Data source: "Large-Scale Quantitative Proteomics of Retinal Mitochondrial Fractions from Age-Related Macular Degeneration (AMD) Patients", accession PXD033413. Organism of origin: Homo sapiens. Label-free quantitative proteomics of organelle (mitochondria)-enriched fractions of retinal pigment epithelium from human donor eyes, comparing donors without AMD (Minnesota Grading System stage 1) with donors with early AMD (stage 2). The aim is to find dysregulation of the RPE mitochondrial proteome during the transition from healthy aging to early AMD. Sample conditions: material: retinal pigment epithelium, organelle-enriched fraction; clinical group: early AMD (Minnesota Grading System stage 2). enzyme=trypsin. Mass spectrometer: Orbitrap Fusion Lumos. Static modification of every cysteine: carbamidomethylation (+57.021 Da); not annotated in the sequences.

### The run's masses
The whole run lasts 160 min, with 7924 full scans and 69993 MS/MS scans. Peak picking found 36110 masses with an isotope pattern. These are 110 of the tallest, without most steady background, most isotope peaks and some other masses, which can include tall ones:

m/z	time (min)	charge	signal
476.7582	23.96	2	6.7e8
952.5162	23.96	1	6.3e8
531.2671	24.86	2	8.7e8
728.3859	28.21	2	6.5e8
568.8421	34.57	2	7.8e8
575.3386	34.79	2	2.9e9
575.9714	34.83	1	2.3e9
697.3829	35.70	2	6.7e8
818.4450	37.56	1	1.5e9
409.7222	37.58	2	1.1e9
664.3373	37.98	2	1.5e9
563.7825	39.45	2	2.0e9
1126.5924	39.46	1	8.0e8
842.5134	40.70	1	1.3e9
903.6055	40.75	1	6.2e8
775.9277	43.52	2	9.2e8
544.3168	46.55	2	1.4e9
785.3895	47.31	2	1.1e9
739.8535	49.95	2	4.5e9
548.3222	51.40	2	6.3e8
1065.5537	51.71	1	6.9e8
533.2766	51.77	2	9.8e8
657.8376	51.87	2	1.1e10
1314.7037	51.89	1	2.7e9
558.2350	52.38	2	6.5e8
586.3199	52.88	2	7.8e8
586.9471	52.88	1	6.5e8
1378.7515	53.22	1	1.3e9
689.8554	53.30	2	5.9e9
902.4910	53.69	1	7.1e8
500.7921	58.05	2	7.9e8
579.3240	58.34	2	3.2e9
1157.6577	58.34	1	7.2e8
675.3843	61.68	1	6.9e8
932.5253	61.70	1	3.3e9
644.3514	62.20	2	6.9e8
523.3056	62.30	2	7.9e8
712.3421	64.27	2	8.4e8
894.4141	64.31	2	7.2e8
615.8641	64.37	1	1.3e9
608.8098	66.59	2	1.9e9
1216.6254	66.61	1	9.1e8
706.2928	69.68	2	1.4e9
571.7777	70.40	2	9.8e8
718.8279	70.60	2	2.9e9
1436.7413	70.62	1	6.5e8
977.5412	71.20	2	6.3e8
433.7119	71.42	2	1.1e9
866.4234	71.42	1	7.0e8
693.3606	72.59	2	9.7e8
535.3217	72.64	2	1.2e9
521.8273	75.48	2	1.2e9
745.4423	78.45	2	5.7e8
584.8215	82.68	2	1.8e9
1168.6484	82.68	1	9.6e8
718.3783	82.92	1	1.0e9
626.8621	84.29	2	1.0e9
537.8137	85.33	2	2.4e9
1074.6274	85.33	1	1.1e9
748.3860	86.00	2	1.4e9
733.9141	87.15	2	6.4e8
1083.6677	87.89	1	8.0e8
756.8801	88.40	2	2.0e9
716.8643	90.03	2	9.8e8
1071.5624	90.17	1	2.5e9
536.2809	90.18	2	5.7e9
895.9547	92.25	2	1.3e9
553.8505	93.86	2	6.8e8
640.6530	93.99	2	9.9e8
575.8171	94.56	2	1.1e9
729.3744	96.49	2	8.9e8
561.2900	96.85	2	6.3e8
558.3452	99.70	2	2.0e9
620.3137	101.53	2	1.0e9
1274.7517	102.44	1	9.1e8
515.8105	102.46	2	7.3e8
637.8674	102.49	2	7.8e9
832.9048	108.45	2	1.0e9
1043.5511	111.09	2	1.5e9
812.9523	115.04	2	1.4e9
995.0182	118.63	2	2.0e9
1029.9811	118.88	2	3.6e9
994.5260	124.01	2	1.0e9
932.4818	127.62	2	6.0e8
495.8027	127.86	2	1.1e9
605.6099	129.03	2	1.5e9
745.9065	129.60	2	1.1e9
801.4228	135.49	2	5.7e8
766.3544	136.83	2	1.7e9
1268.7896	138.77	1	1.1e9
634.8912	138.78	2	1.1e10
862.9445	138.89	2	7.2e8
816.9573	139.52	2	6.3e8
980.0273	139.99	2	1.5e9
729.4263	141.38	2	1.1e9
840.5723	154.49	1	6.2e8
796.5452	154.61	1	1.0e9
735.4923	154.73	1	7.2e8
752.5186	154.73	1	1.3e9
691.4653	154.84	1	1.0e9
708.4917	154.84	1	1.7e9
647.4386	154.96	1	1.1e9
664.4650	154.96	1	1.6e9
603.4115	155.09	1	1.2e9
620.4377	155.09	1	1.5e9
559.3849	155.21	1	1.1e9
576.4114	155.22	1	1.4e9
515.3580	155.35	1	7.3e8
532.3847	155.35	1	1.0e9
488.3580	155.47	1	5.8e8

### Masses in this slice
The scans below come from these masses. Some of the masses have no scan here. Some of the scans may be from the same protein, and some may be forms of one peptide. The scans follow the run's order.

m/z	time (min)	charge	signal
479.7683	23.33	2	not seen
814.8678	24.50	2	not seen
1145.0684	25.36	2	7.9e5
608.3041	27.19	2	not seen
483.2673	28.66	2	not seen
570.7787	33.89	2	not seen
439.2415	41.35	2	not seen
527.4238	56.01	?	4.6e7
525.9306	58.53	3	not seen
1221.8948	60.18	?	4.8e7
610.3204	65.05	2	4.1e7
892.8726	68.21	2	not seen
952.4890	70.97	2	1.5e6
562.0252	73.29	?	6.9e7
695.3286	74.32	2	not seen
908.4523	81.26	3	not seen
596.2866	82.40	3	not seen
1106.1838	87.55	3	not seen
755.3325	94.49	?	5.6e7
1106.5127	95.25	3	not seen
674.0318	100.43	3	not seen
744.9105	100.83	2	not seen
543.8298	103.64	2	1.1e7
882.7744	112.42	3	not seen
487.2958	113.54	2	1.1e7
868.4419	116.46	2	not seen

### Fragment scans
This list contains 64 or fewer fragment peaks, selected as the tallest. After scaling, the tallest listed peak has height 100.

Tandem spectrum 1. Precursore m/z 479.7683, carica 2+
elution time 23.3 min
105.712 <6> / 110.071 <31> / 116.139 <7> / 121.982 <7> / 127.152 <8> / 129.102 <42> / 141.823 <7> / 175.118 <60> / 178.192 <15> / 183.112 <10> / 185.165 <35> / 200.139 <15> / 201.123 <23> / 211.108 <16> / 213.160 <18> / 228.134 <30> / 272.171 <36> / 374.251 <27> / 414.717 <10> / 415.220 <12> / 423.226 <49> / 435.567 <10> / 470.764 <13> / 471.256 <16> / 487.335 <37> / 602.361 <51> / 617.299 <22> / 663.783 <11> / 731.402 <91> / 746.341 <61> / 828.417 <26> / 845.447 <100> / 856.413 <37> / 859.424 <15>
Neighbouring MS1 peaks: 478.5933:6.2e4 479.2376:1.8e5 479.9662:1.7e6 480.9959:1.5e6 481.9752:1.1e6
Rank 1: INEDIAKR - 0.99
Protein: Protein disulfide-isomerase A6 (PDIA6, Q15084)
Explained peaks: 175.118 is y_1 | 200.139 is a_2 | 211.108 is b_2-NH3 | 228.134 is b_2 | 374.251 is y_3 | 414.717 is y_7-NH3++ | 423.226 is y_7++ | 470.764 is p-H2O++ | 471.256 is p-NH3++ | 487.335 is y_4 | 602.361 is y_5 | 731.402 is y_6 | 828.417 is y_7-NH3 | 845.447 is y_7

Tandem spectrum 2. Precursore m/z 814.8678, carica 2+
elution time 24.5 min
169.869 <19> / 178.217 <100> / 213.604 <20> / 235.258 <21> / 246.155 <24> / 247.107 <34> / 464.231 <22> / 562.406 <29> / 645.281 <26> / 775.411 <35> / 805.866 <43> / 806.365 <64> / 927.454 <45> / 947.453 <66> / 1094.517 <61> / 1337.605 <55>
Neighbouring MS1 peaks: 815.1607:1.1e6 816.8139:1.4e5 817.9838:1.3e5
Rank 1: QYDQFGDDKSQAAR - 0.90
Protein: DnaJ homolog subfamily B member 12 (DNAJB12, Q9NXW2)
Explained peaks: 246.155 is y_2 | 775.411 is y_7 | 805.866 is p-H2O++ | 806.365 is p-H2O++ M+1 | 947.453 is y_9 | 1094.517 is y_10 | 1337.605 is y_12

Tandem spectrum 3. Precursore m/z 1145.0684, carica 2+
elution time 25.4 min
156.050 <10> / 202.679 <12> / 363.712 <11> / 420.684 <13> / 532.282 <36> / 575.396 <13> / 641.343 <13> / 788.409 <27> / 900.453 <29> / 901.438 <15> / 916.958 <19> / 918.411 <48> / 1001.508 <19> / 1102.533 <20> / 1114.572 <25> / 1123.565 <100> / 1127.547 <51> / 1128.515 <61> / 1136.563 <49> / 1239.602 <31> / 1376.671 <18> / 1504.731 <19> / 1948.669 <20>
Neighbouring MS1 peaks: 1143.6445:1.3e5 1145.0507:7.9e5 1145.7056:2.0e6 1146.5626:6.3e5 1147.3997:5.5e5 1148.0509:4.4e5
Rank 1: VAERSQ(deam)LGAHHTTPVGDGAAGTR - 0.80; or VAERSQLGAHHTTPVGDGAAGTR via the M+1 peak - 0.10
Protein: Transmembrane protein 41B (TMEM41B, Q5BJD5)
Explained peaks (first sequence): 532.282 is y_6 | 900.453 is y_10 | 1001.508 is y_11 | 1102.533 is y_12 | 1136.563 is p-NH3++ | 1239.602 is y_13 | 1376.671 is y_14 | 1504.731 is y_16

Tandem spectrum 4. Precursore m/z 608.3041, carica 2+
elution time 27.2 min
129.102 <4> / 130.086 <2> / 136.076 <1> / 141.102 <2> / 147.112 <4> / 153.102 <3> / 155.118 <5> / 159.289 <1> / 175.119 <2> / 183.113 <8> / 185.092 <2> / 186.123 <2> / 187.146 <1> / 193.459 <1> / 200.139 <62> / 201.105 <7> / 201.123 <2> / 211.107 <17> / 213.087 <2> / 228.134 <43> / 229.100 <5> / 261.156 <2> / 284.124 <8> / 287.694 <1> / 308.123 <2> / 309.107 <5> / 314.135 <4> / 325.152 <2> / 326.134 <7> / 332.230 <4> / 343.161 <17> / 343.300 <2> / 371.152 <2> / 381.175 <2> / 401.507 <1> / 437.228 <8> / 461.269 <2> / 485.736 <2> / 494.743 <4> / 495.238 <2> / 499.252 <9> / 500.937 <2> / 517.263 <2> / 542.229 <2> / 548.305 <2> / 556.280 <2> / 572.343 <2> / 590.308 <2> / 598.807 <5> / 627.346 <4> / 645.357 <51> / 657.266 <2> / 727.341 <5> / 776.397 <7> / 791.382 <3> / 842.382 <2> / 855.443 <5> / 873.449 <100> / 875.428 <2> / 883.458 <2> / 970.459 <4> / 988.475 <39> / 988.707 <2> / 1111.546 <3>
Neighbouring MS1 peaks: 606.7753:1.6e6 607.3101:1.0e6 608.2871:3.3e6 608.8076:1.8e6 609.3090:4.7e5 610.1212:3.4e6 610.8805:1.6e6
Rank 1: NLDPMPSEGKK - 0.99
Protein: Glucose-6-phosphate exchanger SLC37A4 (SLC37A4, O43826)
Explained peaks: 129.102 is y_1-H2O | 130.086 is y_1-NH3 | 147.112 is y_1 | 185.092 is int PS | 186.123 is int GK | 200.139 is a_2 | 201.105 is int PM-CO | 211.107 is b_2-NH3 | 213.087 is int DP | 228.134 is b_2 | 229.100 is int PM | 314.135 is int PSE | 325.152 is b_3-H2O | 326.134 is b_3-NH3 | 332.230 is y_3 | 343.161 is b_3 | 437.228 is y_8++ | 461.269 is y_4 | 485.736 is y_9-H2O++ | 494.743 is y_9++ | 499.252 is int PSEGK | 542.229 is int PMPSE | 548.305 is y_5 | 627.346 is y_6-H2O | 645.357 is y_6 | 776.397 is y_7 | 855.443 is y_8-H2O | 873.449 is y_8 | 970.459 is y_9-H2O | 988.475 is y_9

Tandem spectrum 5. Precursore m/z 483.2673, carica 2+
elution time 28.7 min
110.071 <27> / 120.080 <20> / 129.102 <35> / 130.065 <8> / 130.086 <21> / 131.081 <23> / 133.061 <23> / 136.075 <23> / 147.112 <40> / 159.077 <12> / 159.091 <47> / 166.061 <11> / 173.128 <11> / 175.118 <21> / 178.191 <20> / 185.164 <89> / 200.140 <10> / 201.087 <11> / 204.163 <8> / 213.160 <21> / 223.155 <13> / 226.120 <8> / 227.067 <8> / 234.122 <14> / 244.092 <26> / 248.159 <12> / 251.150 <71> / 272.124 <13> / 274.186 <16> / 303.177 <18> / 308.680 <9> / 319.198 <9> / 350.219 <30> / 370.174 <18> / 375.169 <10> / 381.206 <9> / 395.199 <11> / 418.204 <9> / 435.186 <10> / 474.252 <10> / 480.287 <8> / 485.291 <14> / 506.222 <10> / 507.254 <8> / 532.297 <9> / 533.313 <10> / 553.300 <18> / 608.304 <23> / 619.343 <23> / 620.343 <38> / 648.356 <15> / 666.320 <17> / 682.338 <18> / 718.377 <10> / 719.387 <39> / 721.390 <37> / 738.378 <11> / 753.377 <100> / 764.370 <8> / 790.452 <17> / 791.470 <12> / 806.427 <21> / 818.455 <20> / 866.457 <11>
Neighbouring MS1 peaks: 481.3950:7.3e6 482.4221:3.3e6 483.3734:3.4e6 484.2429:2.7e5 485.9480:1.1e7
Rank 1: VIAEAYATK - 0.99
Protein: Tetratricopeptide repeat protein 7B (TTC7B, Q86TV6)
Explained peaks: 129.102 is y_1-H2O | 130.086 is y_1-NH3 | 136.075 is imm(Y) | 147.112 is y_1 | 185.164 is a_2 | 213.160 is b_2 | 248.159 is y_2 | 272.124 is int AEA | 319.198 is y_3 | 435.186 is int AEAY | 553.300 is y_5 | 682.338 is y_6 | 718.377 is b_7 | 753.377 is y_7 | 866.457 is y_8

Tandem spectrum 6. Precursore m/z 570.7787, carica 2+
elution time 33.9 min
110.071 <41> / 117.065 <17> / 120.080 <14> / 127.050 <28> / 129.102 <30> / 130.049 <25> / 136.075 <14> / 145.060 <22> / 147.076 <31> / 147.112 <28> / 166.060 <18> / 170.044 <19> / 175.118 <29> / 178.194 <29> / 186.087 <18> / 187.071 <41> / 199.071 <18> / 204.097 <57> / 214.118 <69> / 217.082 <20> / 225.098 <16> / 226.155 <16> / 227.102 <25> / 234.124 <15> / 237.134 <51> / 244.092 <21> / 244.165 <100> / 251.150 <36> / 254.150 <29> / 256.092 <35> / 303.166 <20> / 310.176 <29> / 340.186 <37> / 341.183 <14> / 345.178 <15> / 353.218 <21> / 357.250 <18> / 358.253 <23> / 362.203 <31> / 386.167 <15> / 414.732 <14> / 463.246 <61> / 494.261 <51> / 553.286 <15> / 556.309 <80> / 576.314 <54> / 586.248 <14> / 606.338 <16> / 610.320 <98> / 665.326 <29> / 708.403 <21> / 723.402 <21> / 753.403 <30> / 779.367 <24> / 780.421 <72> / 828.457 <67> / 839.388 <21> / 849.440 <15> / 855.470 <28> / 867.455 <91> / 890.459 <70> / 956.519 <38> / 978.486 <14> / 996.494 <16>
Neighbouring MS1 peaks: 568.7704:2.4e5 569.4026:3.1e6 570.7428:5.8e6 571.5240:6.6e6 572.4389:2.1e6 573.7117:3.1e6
Rank 1: GSESGIFTNTK - 0.99
Protein: Fibrinogen alpha chain (FGA, P02671)
Explained peaks: 117.065 is a_2 | 120.080 is imm(F) | 127.050 is b_2-H2O | 129.102 is y_1-H2O | 145.060 is b_2 | 147.112 is y_1 | 256.092 is b_3-H2O | 345.178 is y_3-NH3 | 362.203 is y_3 | 463.246 is y_4 | 610.320 is y_5 | 723.402 is y_6 | 780.421 is y_7 | 849.440 is y_8-H2O | 867.455 is y_8 | 978.486 is y_9-H2O | 996.494 is y_9

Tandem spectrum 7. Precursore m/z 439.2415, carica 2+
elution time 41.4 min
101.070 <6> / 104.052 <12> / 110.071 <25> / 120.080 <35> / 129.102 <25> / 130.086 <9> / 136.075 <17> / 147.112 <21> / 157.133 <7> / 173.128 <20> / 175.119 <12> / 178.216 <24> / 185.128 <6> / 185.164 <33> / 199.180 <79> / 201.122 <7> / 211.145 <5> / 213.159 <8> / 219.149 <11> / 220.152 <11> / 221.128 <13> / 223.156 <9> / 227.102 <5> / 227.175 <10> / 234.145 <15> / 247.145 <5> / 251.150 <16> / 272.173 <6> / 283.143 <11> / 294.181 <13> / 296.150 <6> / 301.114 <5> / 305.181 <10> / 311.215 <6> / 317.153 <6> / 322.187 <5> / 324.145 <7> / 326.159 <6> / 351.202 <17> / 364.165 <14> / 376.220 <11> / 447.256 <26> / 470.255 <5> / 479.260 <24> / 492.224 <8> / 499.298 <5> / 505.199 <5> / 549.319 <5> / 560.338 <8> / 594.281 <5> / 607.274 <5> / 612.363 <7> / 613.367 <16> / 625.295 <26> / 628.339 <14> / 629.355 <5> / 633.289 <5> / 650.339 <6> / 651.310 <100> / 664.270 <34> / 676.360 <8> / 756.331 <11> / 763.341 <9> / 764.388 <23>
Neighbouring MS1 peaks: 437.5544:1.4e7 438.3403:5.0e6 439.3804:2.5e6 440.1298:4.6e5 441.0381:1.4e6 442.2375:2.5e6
Rank 1: LIGDGAGFK - 0.99
Protein: Medium-chain specific acyl-CoA dehydrogenase, mitochondrial (ACADM, P11310)
Explained peaks: 120.080 is imm(F) | 129.102 is y_1-H2O | 130.086 is y_1-NH3 | 147.112 is y_1 | 199.180 is a_2 | 227.175 is b_2 | 294.181 is y_2 | 301.114 is int GDGA | 317.153 is y_7-H2O++ | 326.159 is y_7++ | 351.202 is y_3 | 479.260 is y_5 | 594.281 is y_6 | 633.289 is y_7-H2O | 651.310 is y_7 | 764.388 is y_8

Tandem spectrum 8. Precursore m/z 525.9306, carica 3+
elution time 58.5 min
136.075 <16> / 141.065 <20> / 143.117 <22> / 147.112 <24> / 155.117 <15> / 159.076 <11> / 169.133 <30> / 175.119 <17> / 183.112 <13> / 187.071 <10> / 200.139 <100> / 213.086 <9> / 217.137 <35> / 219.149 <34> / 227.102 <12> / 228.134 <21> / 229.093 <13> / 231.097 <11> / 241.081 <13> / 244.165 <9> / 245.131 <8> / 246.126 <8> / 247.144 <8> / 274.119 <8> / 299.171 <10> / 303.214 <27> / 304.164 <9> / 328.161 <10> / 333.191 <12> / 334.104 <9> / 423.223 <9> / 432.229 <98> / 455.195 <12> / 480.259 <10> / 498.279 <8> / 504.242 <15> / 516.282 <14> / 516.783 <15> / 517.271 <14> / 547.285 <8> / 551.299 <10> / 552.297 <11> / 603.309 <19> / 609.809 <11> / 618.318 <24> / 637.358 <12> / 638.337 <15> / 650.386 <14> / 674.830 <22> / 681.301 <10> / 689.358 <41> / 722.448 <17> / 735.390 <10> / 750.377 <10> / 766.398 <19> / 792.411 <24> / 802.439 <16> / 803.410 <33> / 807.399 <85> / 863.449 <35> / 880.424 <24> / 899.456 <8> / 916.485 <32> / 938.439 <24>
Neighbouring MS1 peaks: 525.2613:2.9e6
Rank 1: NIMDSVNLAAEDKR - 0.99
Protein: Mitofusin-1 (MFN1, Q8IWA4)
Explained peaks: 175.119 is y_1 | 200.139 is a_2 | 228.134 is b_2 | 299.171 is int NLA | 303.214 is y_2 | 334.104 is int MDS | 547.285 is y_4 | 618.318 is y_5 | 674.830 is y_12++ | 689.358 is y_6 | 802.439 is y_7 | 899.456 is y_8-NH3 | 916.485 is y_8

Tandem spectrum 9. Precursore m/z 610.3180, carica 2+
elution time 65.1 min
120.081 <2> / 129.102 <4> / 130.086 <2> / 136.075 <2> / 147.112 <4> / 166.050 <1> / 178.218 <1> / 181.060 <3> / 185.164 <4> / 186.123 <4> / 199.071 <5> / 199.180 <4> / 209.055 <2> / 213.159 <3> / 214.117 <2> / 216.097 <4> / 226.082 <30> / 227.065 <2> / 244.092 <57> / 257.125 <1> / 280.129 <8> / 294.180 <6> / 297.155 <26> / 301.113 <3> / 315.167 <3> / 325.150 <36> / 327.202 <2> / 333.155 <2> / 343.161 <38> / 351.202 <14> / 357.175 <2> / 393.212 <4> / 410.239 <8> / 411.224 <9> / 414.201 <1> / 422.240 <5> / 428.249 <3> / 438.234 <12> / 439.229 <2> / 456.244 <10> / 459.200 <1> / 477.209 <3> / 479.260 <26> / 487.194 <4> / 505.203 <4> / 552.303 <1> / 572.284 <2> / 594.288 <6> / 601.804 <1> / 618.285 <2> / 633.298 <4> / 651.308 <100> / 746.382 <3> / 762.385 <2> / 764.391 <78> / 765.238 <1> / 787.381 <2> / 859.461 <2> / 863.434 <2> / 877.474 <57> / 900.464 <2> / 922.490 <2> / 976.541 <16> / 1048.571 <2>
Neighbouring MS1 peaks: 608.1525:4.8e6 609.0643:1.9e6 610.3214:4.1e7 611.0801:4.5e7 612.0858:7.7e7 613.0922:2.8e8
Relative to scan 7, this peptide measures about 342.15 Da heavier. Shared peaks include that scan's y_1, y_2, y_3, y_5, y_6, y_7 and y_8.
Rank 1: ENVLIGDGAGFK - 0.99
Protein: Medium-chain specific acyl-CoA dehydrogenase, mitochondrial (ACADM, P11310)
Explained peaks: 120.081 is imm(F) | 129.102 is y_1-H2O | 130.086 is y_1-NH3 | 147.112 is y_1 | 185.164 is int VL-CO | 186.123 is int NV-CO | 213.159 is int VL | 214.117 is int NV | 216.097 is a_2 | 226.082 is b_2-H2O | 227.065 is b_2-NH3 | 244.092 is b_2 | 294.180 is y_2 | 301.113 is int GDGA | 315.167 is a_3 | 325.150 is b_3-H2O | 327.202 is int NVL | 333.155 is int GAGF | 343.161 is b_3 | 351.202 is y_3 | 422.240 is y_4 | 428.249 is a_4 | 438.234 is b_4-H2O | 456.244 is b_4 | 479.260 is y_5 | 552.303 is b_5-NH3 | 594.288 is y_6 | 601.804 is p-NH3++ | 633.298 is y_7-H2O | 651.308 is y_7 | 746.382 is y_8-H2O | 764.391 is y_8 | 859.461 is y_9-H2O | 877.474 is y_9 | 976.541 is y_10

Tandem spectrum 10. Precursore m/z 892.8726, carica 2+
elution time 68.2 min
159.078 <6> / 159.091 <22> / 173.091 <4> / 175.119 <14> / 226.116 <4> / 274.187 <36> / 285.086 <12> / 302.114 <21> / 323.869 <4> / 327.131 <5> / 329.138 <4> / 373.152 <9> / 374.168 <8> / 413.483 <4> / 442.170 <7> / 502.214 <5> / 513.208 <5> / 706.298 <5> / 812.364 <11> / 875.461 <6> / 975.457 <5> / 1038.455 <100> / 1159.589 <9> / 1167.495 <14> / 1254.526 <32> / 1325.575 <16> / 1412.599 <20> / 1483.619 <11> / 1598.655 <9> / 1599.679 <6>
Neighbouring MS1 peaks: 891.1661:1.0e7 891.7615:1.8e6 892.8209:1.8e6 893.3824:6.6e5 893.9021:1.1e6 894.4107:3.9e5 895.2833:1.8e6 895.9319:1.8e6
Rank 1: WDASASEPEYMEDVR - 0.99
Protein: Mitofusin-1 (MFN1, Q8IWA4)
Explained peaks: 159.078 is int AS | 159.091 is imm(W) | 175.119 is y_1 | 274.187 is y_2 | 302.114 is b_2 | 373.152 is b_3 | 442.170 is b_4-H2O | 513.208 is b_5-H2O | 812.364 is y_6 | 1038.455 is y_8 | 1167.495 is y_9 | 1254.526 is y_10 | 1325.575 is y_11 | 1412.599 is y_12 | 1483.619 is y_13 | 1598.655 is y_14

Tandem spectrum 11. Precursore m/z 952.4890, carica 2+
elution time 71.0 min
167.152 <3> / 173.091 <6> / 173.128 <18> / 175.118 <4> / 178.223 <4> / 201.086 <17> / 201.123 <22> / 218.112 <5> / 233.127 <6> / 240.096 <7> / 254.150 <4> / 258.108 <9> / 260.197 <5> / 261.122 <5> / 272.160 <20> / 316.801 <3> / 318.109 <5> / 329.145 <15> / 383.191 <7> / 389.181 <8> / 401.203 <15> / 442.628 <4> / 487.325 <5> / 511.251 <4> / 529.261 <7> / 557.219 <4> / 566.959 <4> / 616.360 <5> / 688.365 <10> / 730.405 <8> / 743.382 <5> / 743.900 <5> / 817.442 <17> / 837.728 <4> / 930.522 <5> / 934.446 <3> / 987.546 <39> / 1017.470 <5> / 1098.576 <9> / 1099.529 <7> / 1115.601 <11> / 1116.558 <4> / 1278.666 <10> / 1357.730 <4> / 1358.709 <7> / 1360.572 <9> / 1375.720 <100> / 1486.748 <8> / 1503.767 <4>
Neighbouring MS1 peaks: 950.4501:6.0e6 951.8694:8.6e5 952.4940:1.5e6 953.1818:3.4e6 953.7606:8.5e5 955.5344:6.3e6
Rank 1: SLAEQPYQGLSNEQVLK - 0.99
Protein: Insulin receptor (INSR, P06213)
Explained peaks: 173.091 is int AE-CO | 173.128 is a_2 | 201.086 is int AE | 201.123 is b_2 | 233.127 is int PY-CO | 240.096 is int EQ-H2O | 254.150 is b_3-H2O | 258.108 is int EQ | 260.197 is y_2 | 261.122 is int PY | 272.160 is b_3 | 329.145 is int AEQ | 383.191 is b_4-H2O | 389.181 is int QPY | 401.203 is b_4 | 487.325 is y_4 | 511.251 is b_5-H2O | 529.261 is b_5 | 616.360 is y_5 | 688.365 is y_12++ | 730.405 is y_6 | 743.382 is y_13-H2O++ | 817.442 is y_7 | 930.522 is y_8 | 987.546 is y_9 | 1098.576 is y_10-NH3 | 1115.601 is y_10 | 1278.666 is y_11 | 1357.730 is y_12-H2O | 1358.709 is y_12-NH3 | 1375.720 is y_12 | 1486.748 is y_13-NH3 | 1503.767 is y_13

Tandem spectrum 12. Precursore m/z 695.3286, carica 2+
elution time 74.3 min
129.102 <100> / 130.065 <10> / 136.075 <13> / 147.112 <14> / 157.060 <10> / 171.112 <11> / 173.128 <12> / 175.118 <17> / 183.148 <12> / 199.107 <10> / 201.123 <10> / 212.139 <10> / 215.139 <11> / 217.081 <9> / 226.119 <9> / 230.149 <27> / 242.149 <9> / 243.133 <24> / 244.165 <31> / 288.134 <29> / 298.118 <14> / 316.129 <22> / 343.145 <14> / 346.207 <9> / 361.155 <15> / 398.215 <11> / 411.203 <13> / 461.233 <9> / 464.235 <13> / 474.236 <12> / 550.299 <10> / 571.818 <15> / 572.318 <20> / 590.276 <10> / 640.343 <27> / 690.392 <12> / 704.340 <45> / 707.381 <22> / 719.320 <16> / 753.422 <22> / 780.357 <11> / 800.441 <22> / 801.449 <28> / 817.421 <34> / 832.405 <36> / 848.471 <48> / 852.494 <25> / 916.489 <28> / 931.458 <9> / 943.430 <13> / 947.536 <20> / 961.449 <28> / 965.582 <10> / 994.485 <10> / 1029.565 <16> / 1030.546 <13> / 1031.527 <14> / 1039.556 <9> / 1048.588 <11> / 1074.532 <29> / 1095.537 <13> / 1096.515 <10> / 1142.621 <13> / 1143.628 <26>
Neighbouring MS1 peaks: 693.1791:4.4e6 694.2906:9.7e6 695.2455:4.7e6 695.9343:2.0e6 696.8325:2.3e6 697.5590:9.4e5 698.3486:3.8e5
Rank 1: EWLELEEDAQK - 0.99
Protein: Striatin-interacting protein 2 (STRIP2, Q9ULQ0)
Explained peaks: 129.102 is y_1-H2O | 147.112 is y_1 | 288.134 is a_2 | 298.118 is b_2-H2O | 316.129 is b_2 | 346.207 is y_3 | 411.203 is b_3-H2O | 461.233 is y_4 | 590.276 is y_5 | 719.320 is y_6 | 832.405 is y_7 | 943.430 is y_8-H2O | 961.449 is y_8 | 1074.532 is y_9

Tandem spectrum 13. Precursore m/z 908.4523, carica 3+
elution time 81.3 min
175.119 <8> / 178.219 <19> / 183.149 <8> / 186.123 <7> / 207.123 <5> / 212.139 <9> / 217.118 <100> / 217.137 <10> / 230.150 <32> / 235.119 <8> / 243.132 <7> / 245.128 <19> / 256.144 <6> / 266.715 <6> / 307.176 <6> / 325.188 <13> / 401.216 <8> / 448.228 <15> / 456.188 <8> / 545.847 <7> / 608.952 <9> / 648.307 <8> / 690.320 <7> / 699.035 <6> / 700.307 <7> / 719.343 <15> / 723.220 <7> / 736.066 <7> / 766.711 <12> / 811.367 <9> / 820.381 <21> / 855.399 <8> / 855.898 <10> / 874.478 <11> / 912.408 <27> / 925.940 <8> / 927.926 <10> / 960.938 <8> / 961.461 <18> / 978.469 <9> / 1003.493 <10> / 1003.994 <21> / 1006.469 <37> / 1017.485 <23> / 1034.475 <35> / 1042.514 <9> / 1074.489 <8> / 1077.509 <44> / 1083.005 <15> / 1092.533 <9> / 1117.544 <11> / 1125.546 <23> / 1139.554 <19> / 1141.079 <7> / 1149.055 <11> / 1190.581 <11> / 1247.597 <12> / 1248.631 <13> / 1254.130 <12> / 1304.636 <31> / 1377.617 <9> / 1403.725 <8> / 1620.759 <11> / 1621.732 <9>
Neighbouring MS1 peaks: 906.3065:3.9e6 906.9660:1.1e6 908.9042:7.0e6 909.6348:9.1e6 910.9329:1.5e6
Rank 1: TKPFPWGDGNHTLFHNPHVNPLPT - 0.80
Protein: Cytochrome c oxidase subunit 6A1, mitochondrial (COX6A1, P12074), if the peptide is right
Explained peaks: 212.139 is b_2-H2O | 217.118 is y_2 | 230.150 is b_2 | 325.188 is int NPL | 448.228 is int NPHV | 456.188 is int PWGD | 700.307 is int PFPWGD | 874.478 is y_8 | 1125.546 is y_20++ | 1149.055 is b_20++ | 1190.581 is y_21-NH3++ | 1247.597 is y_22++ | 1254.130 is b_22++

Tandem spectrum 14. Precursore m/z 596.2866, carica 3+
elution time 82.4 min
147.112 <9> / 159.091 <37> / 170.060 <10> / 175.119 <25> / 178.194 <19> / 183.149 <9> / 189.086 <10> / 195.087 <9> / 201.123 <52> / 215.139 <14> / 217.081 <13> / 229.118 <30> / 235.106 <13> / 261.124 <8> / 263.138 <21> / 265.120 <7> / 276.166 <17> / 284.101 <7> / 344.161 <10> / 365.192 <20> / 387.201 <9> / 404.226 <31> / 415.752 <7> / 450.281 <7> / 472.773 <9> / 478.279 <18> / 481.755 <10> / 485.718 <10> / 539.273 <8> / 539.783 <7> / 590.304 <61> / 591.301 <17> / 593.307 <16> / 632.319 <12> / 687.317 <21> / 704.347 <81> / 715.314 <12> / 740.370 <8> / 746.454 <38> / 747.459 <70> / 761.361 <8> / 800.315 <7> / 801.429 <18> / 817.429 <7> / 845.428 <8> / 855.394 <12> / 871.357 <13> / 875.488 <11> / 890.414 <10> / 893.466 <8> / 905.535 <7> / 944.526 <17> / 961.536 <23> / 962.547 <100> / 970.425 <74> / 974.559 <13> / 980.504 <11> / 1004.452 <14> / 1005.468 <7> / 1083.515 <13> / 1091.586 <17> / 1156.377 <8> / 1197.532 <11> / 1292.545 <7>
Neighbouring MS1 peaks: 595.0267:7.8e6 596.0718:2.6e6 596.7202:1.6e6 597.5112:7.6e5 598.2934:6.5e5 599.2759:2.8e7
Rank 1: VAGHIDFDDLNWQTR - 0.99
Protein: Retinol dehydrogenase 13 (RDH13, Q8NBN7)
Explained peaks: 159.091 is imm(W) | 175.119 is y_1 | 195.087 is int GH | 201.123 is int ID-CO | 229.118 is int ID | 276.166 is y_2 | 344.161 is y_5-NH3++ | 365.192 is b_4 | 387.201 is y_3-NH3 | 404.226 is y_3 | 450.281 is a_5 | 478.279 is b_5 | 485.718 is b_9++ | 590.304 is y_4 | 593.307 is b_6 | 687.317 is y_5-NH3 | 704.347 is y_5 | 740.370 is b_7 | 817.429 is y_6 | 855.394 is b_8 | 970.425 is b_9 | 1083.515 is b_10 | 1292.545 is y_10-NH3

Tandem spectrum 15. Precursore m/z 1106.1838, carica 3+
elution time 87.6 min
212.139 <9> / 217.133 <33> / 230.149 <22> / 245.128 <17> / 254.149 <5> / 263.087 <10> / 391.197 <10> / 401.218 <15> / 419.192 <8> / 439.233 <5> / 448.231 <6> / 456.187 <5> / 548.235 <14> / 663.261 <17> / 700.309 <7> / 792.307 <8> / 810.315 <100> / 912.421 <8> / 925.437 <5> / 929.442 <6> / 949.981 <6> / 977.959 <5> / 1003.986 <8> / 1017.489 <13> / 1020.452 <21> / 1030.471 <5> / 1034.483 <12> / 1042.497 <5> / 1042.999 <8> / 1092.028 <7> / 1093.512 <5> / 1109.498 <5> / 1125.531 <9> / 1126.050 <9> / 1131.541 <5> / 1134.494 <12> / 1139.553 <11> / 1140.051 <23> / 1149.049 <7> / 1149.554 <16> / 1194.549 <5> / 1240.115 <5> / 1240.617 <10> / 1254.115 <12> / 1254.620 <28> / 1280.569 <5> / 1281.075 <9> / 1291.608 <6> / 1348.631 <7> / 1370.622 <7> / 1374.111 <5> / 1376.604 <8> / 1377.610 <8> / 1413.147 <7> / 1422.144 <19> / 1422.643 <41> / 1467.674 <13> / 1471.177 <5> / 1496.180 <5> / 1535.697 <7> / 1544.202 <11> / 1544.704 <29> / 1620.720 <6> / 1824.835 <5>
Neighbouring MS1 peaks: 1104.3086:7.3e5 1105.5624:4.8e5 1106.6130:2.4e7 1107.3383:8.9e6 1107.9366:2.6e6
Rank 1: TKPFPWGDGNHTLFHNPHVNPLPTGYEDE - 0.90
Protein: Cytochrome c oxidase subunit 6A1, mitochondrial (COX6A1, P12074)
Explained peaks: 212.139 is b_2-H2O | 217.133 is int PF-CO | 230.149 is b_2 | 245.128 is int PF | 263.087 is y_2 | 419.192 is int PTGY | 448.231 is int NPHV | 456.187 is int PWGD | 548.235 is int PTGYE | 663.261 is int PTGYED | 700.309 is int PFPWGD | 792.307 is y_7-H2O | 810.315 is y_7 | 912.421 is b_8-NH3 | 925.437 is b_16++ | 929.442 is b_8 | 1020.452 is y_9 | 1042.497 is b_18++ | 1042.999 is b_18++ M+1 | 1092.028 is b_19++ | 1134.494 is y_10 | 1140.051 is b_20-H2O++ | 1149.049 is b_20++ | 1149.554 is b_20++ M+1 | 1194.549 is y_21++ | 1254.115 is b_22++ | 1254.620 is b_22++ M+1 | 1280.569 is y_23++ | 1281.075 is y_23++ M+1 | 1370.622 is y_12 | 1413.147 is y_25-H2O++ | 1422.144 is y_25++ | 1422.643 is y_25++ M+1 | 1467.674 is y_13 | 1535.697 is y_27-NH3++ | 1544.202 is y_27++ | 1544.704 is y_27++ M+1

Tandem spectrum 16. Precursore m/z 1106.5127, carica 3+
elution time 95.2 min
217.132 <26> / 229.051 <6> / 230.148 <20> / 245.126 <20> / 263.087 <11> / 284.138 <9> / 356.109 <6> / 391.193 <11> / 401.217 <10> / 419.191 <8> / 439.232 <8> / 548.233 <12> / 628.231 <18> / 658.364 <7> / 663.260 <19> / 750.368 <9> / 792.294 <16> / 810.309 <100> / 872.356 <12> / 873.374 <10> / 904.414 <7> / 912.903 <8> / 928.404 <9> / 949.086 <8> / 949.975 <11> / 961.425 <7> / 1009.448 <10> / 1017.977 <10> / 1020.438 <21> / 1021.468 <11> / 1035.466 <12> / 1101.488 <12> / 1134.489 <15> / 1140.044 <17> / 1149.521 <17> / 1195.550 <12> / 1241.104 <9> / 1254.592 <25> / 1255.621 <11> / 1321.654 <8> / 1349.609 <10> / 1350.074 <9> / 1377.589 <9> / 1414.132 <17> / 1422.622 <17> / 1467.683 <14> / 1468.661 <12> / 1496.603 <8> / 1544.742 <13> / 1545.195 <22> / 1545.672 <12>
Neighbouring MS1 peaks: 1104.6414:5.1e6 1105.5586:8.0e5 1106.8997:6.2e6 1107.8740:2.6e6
Against scan 15, this peptide measures about 0.99 Da heavier. Recurring here: scan 15's b_2, y_2, y_7, y_9, y_10 and y_13. Shifted by that mass, divided by the ion's charge: that scan's b_20++ to 1149.521, b_22++ to 1254.592, y_25++ to 1422.622.
Rank 1: TKPFPWGDGN(deam)HTLFHNPHVNPLPTGYEDE - 0.70; or TKPFPWGDGNHTLFHN(deam)PHVNPLPTGYEDE - 0.05
Protein: Cytochrome c oxidase subunit 6A1, mitochondrial (COX6A1, P12074), if the peptide is right
Explained peaks (first sequence): 230.148 is b_2 | 263.087 is y_2 | 419.191 is int PTGY | 548.233 is int PTGYE | 628.231 is int PWGDGN(deam) | 658.364 is int PHVNPL | 663.260 is int PTGYED | 792.294 is y_7-H2O | 810.309 is y_7 | 1020.438 is y_9 | 1101.488 is b_10 | 1134.489 is y_10 | 1149.521 is b_20++ | 1254.592 is b_22++ | 1414.132 is y_25-NH3++ | 1422.622 is y_25++ | 1467.683 is y_13

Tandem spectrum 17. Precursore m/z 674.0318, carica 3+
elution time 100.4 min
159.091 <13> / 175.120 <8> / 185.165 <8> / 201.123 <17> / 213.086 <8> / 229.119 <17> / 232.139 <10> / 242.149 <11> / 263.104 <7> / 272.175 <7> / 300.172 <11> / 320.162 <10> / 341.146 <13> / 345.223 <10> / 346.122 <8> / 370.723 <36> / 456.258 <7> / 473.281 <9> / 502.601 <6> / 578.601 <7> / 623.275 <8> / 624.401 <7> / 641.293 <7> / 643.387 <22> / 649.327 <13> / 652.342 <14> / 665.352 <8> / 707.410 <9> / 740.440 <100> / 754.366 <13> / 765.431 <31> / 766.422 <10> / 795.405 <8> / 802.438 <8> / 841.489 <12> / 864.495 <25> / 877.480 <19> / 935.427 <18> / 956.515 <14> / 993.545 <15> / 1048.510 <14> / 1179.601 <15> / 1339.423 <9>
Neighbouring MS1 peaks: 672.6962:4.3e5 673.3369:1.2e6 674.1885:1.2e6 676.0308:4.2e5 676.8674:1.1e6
Rank 1: KAFTGFIVEADTPGIQIGR - 0.99
Protein: Medium-chain specific acyl-CoA dehydrogenase, mitochondrial (ACADM, P11310)
Explained peaks: 175.120 is y_1 | 201.123 is int VE-CO | 229.119 is int VE | 232.139 is y_2 | 242.149 is int IQ | 320.162 is int AFT | 345.223 is y_3 | 370.723 is y_7++ | 456.258 is y_4-NH3 | 473.281 is y_4 | 643.387 is y_6 | 652.342 is b_6 | 740.440 is y_7 | 765.431 is b_7 | 841.489 is y_8 | 864.495 is b_8 | 956.515 is y_9 | 993.545 is b_9 | 1179.601 is b_11

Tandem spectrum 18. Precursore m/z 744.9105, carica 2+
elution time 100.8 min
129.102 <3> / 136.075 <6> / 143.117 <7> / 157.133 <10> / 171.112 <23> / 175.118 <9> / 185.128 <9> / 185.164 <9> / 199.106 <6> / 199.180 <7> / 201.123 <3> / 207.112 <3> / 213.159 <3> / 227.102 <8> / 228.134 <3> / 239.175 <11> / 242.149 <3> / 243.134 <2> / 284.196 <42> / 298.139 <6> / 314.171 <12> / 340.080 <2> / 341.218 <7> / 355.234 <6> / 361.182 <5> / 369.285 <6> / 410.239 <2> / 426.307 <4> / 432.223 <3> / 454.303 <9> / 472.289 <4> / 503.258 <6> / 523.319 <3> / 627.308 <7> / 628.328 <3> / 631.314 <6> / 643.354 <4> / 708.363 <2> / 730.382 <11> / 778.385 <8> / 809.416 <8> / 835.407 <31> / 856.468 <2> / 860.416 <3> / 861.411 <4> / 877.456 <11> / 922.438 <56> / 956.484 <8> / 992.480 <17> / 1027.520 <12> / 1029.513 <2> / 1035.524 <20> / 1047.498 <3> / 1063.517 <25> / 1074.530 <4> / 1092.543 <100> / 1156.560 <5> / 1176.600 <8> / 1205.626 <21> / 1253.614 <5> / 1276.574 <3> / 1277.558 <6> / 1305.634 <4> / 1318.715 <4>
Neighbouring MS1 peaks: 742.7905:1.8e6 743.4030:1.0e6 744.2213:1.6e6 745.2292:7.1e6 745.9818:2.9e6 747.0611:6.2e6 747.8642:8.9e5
Rank 1: VALIGLSGFQAAGER - 0.99
Protein: Solute carrier family 23 member 2 (SLC23A2, Q9UGH3)
Explained peaks: 143.117 is a_2 | 157.133 is int AL-CO | 171.112 is b_2 | 175.118 is y_1 | 185.128 is int AL | 201.123 is int LS | 284.196 is b_3 | 355.234 is int ALIG | 361.182 is y_3 | 426.307 is a_5 | 432.223 is y_4 | 454.303 is b_5 | 503.258 is y_5 | 631.314 is y_6 | 778.385 is y_7 | 835.407 is y_8 | 922.438 is y_9 | 1035.524 is y_10 | 1074.530 is y_11-H2O | 1092.543 is y_11 | 1205.626 is y_12 | 1318.715 is y_13

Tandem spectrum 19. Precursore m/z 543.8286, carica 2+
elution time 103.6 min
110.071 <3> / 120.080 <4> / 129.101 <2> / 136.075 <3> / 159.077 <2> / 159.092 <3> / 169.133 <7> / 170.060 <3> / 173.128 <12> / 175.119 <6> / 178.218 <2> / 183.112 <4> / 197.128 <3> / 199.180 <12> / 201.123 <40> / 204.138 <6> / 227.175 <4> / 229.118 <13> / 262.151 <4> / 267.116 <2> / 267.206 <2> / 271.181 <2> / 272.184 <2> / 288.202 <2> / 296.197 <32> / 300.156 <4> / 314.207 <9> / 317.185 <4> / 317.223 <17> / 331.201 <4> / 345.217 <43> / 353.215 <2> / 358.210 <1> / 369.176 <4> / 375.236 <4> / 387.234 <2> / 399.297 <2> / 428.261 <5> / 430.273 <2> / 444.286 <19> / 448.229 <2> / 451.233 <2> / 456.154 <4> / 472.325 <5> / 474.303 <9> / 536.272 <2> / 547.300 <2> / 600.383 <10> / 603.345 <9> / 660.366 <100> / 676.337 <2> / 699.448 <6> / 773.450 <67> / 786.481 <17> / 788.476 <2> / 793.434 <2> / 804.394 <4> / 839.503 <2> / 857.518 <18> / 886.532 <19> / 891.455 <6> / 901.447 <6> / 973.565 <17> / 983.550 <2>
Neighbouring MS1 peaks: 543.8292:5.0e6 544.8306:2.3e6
Rank 1: LSIIGEVLSR - 0.99
Protein: Mitofusin-1 (MFN1, Q8IWA4)
Explained peaks: 173.128 is a_2 | 175.119 is y_1 | 183.112 is b_2-H2O | 199.180 is int II-CO | 201.123 is b_2 | 227.175 is int II | 262.151 is y_2 | 296.197 is b_3-H2O | 314.207 is b_3 | 358.210 is y_3-NH3 | 375.236 is y_3 | 474.303 is y_4 | 603.345 is y_5 | 660.366 is y_6 | 773.450 is y_7 | 886.532 is y_8 | 973.565 is y_9
Probable co-eluting peptide: DLASVQALLR, 2+, precursor 543.32. Ions: 229.118 is b_2 | 288.202 is y_2 | 300.156 is b_3 | 472.325 is y_4 | 600.383 is y_5 | 699.448 is y_6 | 786.481 is y_7 | 857.518 is y_8

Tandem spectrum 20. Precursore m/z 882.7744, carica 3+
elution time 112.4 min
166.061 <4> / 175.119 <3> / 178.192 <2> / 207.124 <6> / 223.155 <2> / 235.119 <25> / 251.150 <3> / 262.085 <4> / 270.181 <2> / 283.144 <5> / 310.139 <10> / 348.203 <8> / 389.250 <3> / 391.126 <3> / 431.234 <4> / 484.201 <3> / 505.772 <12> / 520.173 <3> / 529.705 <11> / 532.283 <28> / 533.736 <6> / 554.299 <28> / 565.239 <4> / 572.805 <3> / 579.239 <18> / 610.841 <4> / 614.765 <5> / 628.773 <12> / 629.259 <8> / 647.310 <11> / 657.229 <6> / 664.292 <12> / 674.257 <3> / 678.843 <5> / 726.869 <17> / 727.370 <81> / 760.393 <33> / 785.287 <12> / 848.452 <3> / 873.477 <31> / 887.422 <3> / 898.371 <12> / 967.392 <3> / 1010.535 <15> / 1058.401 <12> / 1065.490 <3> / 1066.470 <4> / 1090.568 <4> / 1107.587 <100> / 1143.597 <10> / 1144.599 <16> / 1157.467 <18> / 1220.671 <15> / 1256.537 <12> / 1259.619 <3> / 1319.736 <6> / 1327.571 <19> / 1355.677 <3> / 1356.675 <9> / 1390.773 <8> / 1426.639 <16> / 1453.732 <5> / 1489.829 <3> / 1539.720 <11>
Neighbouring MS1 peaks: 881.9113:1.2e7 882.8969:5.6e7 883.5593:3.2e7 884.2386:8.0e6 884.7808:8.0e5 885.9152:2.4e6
Rank 1: TCEEHQLCVVAVLPHILDTGAAGR - 0.99
Protein: Protein disulfide-isomerase A6 (PDIA6, Q15084)
Explained peaks: 175.119 is y_1 | 207.124 is int PH-CO | 223.155 is int HI-CO | 235.119 is int PH | 251.150 is int HI | 262.085 is b_2 | 270.181 is int VVA | 348.203 is int LPH | 391.126 is b_3 | 431.234 is y_5 | 505.772 is y_10++ | 520.173 is b_4 | 529.705 is b_8++ | 532.283 is y_6 | 554.299 is y_11++ | 579.239 is b_9++ | 610.841 is y_12++ | 628.773 is b_10++ | 647.310 is y_7 | 657.229 is b_5 | 664.292 is b_11++ | 760.393 is y_8 | 785.287 is b_6 | 873.477 is y_9 | 887.422 is b_15++ | 898.371 is b_7 | 1010.535 is y_10 | 1058.401 is b_8 | 1090.568 is y_11-NH3 | 1107.587 is y_11 | 1157.467 is b_9 | 1220.671 is y_12 | 1256.537 is b_10 | 1319.736 is y_13 | 1327.571 is b_11 | 1390.773 is y_14 | 1426.639 is b_12 | 1539.720 is b_13

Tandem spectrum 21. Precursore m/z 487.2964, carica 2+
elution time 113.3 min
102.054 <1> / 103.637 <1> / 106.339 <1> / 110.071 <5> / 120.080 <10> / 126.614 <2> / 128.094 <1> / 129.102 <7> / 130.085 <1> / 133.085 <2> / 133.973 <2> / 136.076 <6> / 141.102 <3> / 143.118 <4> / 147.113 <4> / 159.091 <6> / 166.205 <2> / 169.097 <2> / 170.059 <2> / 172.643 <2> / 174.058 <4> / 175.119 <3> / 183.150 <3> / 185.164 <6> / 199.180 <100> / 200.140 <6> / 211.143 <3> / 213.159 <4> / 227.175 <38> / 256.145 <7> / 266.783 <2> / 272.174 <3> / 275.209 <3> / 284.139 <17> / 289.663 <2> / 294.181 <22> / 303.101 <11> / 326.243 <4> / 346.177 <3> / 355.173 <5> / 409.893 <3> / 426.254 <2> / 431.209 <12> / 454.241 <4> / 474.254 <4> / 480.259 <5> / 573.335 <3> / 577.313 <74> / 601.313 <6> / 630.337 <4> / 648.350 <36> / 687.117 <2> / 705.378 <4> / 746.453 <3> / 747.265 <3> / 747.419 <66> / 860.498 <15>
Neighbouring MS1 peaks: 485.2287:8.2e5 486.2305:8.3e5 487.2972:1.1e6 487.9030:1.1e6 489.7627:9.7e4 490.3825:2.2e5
Rank 1: LLVAPWFK - 0.99
Protein: Solute carrier family 23 member 2 (SLC23A2, Q9UGH3)
Explained peaks: 120.080 is imm(F) | 129.102 is y_1-H2O | 130.085 is y_1-NH3 | 141.102 is int AP-CO | 147.113 is y_1 | 159.091 is imm(W) | 169.097 is int AP | 185.164 is int LV-CO | 199.180 is a_2 | 213.159 is int LV | 227.175 is b_2 | 256.145 is int PW-CO | 284.139 is int PW | 294.181 is y_2 | 326.243 is b_3 | 355.173 is int APW | 431.209 is int PWF | 454.241 is int VAPW | 480.259 is y_3 | 577.313 is y_4 | 648.350 is y_5 | 747.419 is y_6 | 860.498 is y_7

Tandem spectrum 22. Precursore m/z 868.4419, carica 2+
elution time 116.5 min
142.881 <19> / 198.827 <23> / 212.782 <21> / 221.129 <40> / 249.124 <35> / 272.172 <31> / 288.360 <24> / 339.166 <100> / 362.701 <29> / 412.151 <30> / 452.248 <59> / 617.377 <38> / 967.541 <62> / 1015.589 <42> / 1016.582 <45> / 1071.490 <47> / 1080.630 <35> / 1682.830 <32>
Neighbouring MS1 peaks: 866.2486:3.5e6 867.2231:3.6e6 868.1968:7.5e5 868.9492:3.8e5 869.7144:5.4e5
Rank 1: TFEDYLHNVVFVPR - 0.90
Protein: Insulin receptor (INSR, P06213)
Explained peaks: 221.129 is a_2 | 249.124 is b_2 | 272.172 is y_2 | 617.377 is y_5 | 967.541 is y_8 | 1080.630 is y_9

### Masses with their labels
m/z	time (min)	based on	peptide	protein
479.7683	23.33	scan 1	INEDIAKR	PDIA6
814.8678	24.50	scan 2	QYDQFGDDKSQAAR	DNAJB12
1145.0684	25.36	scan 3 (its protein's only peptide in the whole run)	VAERSQ(deam)LGAHHTTPVGDGAAGTR (uncertain)	TMEM41B (rests on one peptide)
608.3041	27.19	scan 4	NLDPMPSEGKK	SLC37A4
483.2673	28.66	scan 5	VIAEAYATK	TTC7B
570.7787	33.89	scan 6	GSESGIFTNTK	FGA
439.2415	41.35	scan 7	LIGDGAGFK	ACADM
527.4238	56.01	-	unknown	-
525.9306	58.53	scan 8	NIMDSVNLAAEDKR	MFN1
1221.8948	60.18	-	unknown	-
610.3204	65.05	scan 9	ENVLIGDGAGFK	ACADM
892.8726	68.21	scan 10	WDASASEPEYMEDVR	MFN1
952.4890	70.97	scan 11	SLAEQPYQGLSNEQVLK	INSR
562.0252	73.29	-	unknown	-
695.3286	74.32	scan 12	EWLELEEDAQK	STRIP2
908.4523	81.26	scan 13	TKPFPWGDGNHTLFHNPHVNPLPT (uncertain)	COX6A1, if the peptide is right
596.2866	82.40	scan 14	VAGHIDFDDLNWQTR	RDH13
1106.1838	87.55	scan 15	TKPFPWGDGNHTLFHNPHVNPLPTGYEDE	COX6A1
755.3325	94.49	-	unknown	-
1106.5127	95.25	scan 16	TKPFPWGDGN(deam)HTLFHNPHVNPLPTGYEDE (uncertain)	COX6A1, if the peptide is right
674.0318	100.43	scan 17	KAFTGFIVEADTPGIQIGR	ACADM
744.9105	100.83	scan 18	VALIGLSGFQAAGER	SLC23A2
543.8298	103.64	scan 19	LSIIGEVLSR	MFN1
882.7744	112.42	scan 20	TCEEHQLCVVAVLPHILDTGAAGR	PDIA6
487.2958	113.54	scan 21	LLVAPWFK	SLC23A2
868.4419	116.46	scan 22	TFEDYLHNVVFVPR	INSR

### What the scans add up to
- Scans 1 and 20: 2 peptides of Protein disulfide-isomerase A6 (PDIA6, Q15084). These scans cover residues 282-313 of its 440 residues.
- Scans 7, 9 and 17: 3 peptides of Medium-chain specific acyl-CoA dehydrogenase, mitochondrial (ACADM, P11310). These scans cover residues 217-235 and 260-271 of its 421 residues.
- Scans 8, 10 and 19: 3 peptides of Mitofusin-1 (MFN1, Q8IWA4). These scans cover residues 64-73, 239-253 and 353-366 of its 741 residues.
- Scans 11 and 22: 2 peptides of Insulin receptor (INSR, P06213). These scans cover residues 731-744 and 1231-1247 of its 1382 residues.
- Scans 18 and 21: 2 peptides of Solute carrier family 23 member 2 (SLC23A2, Q9UGH3). These scans cover residues 251-265 and 356-363 of its 650 residues.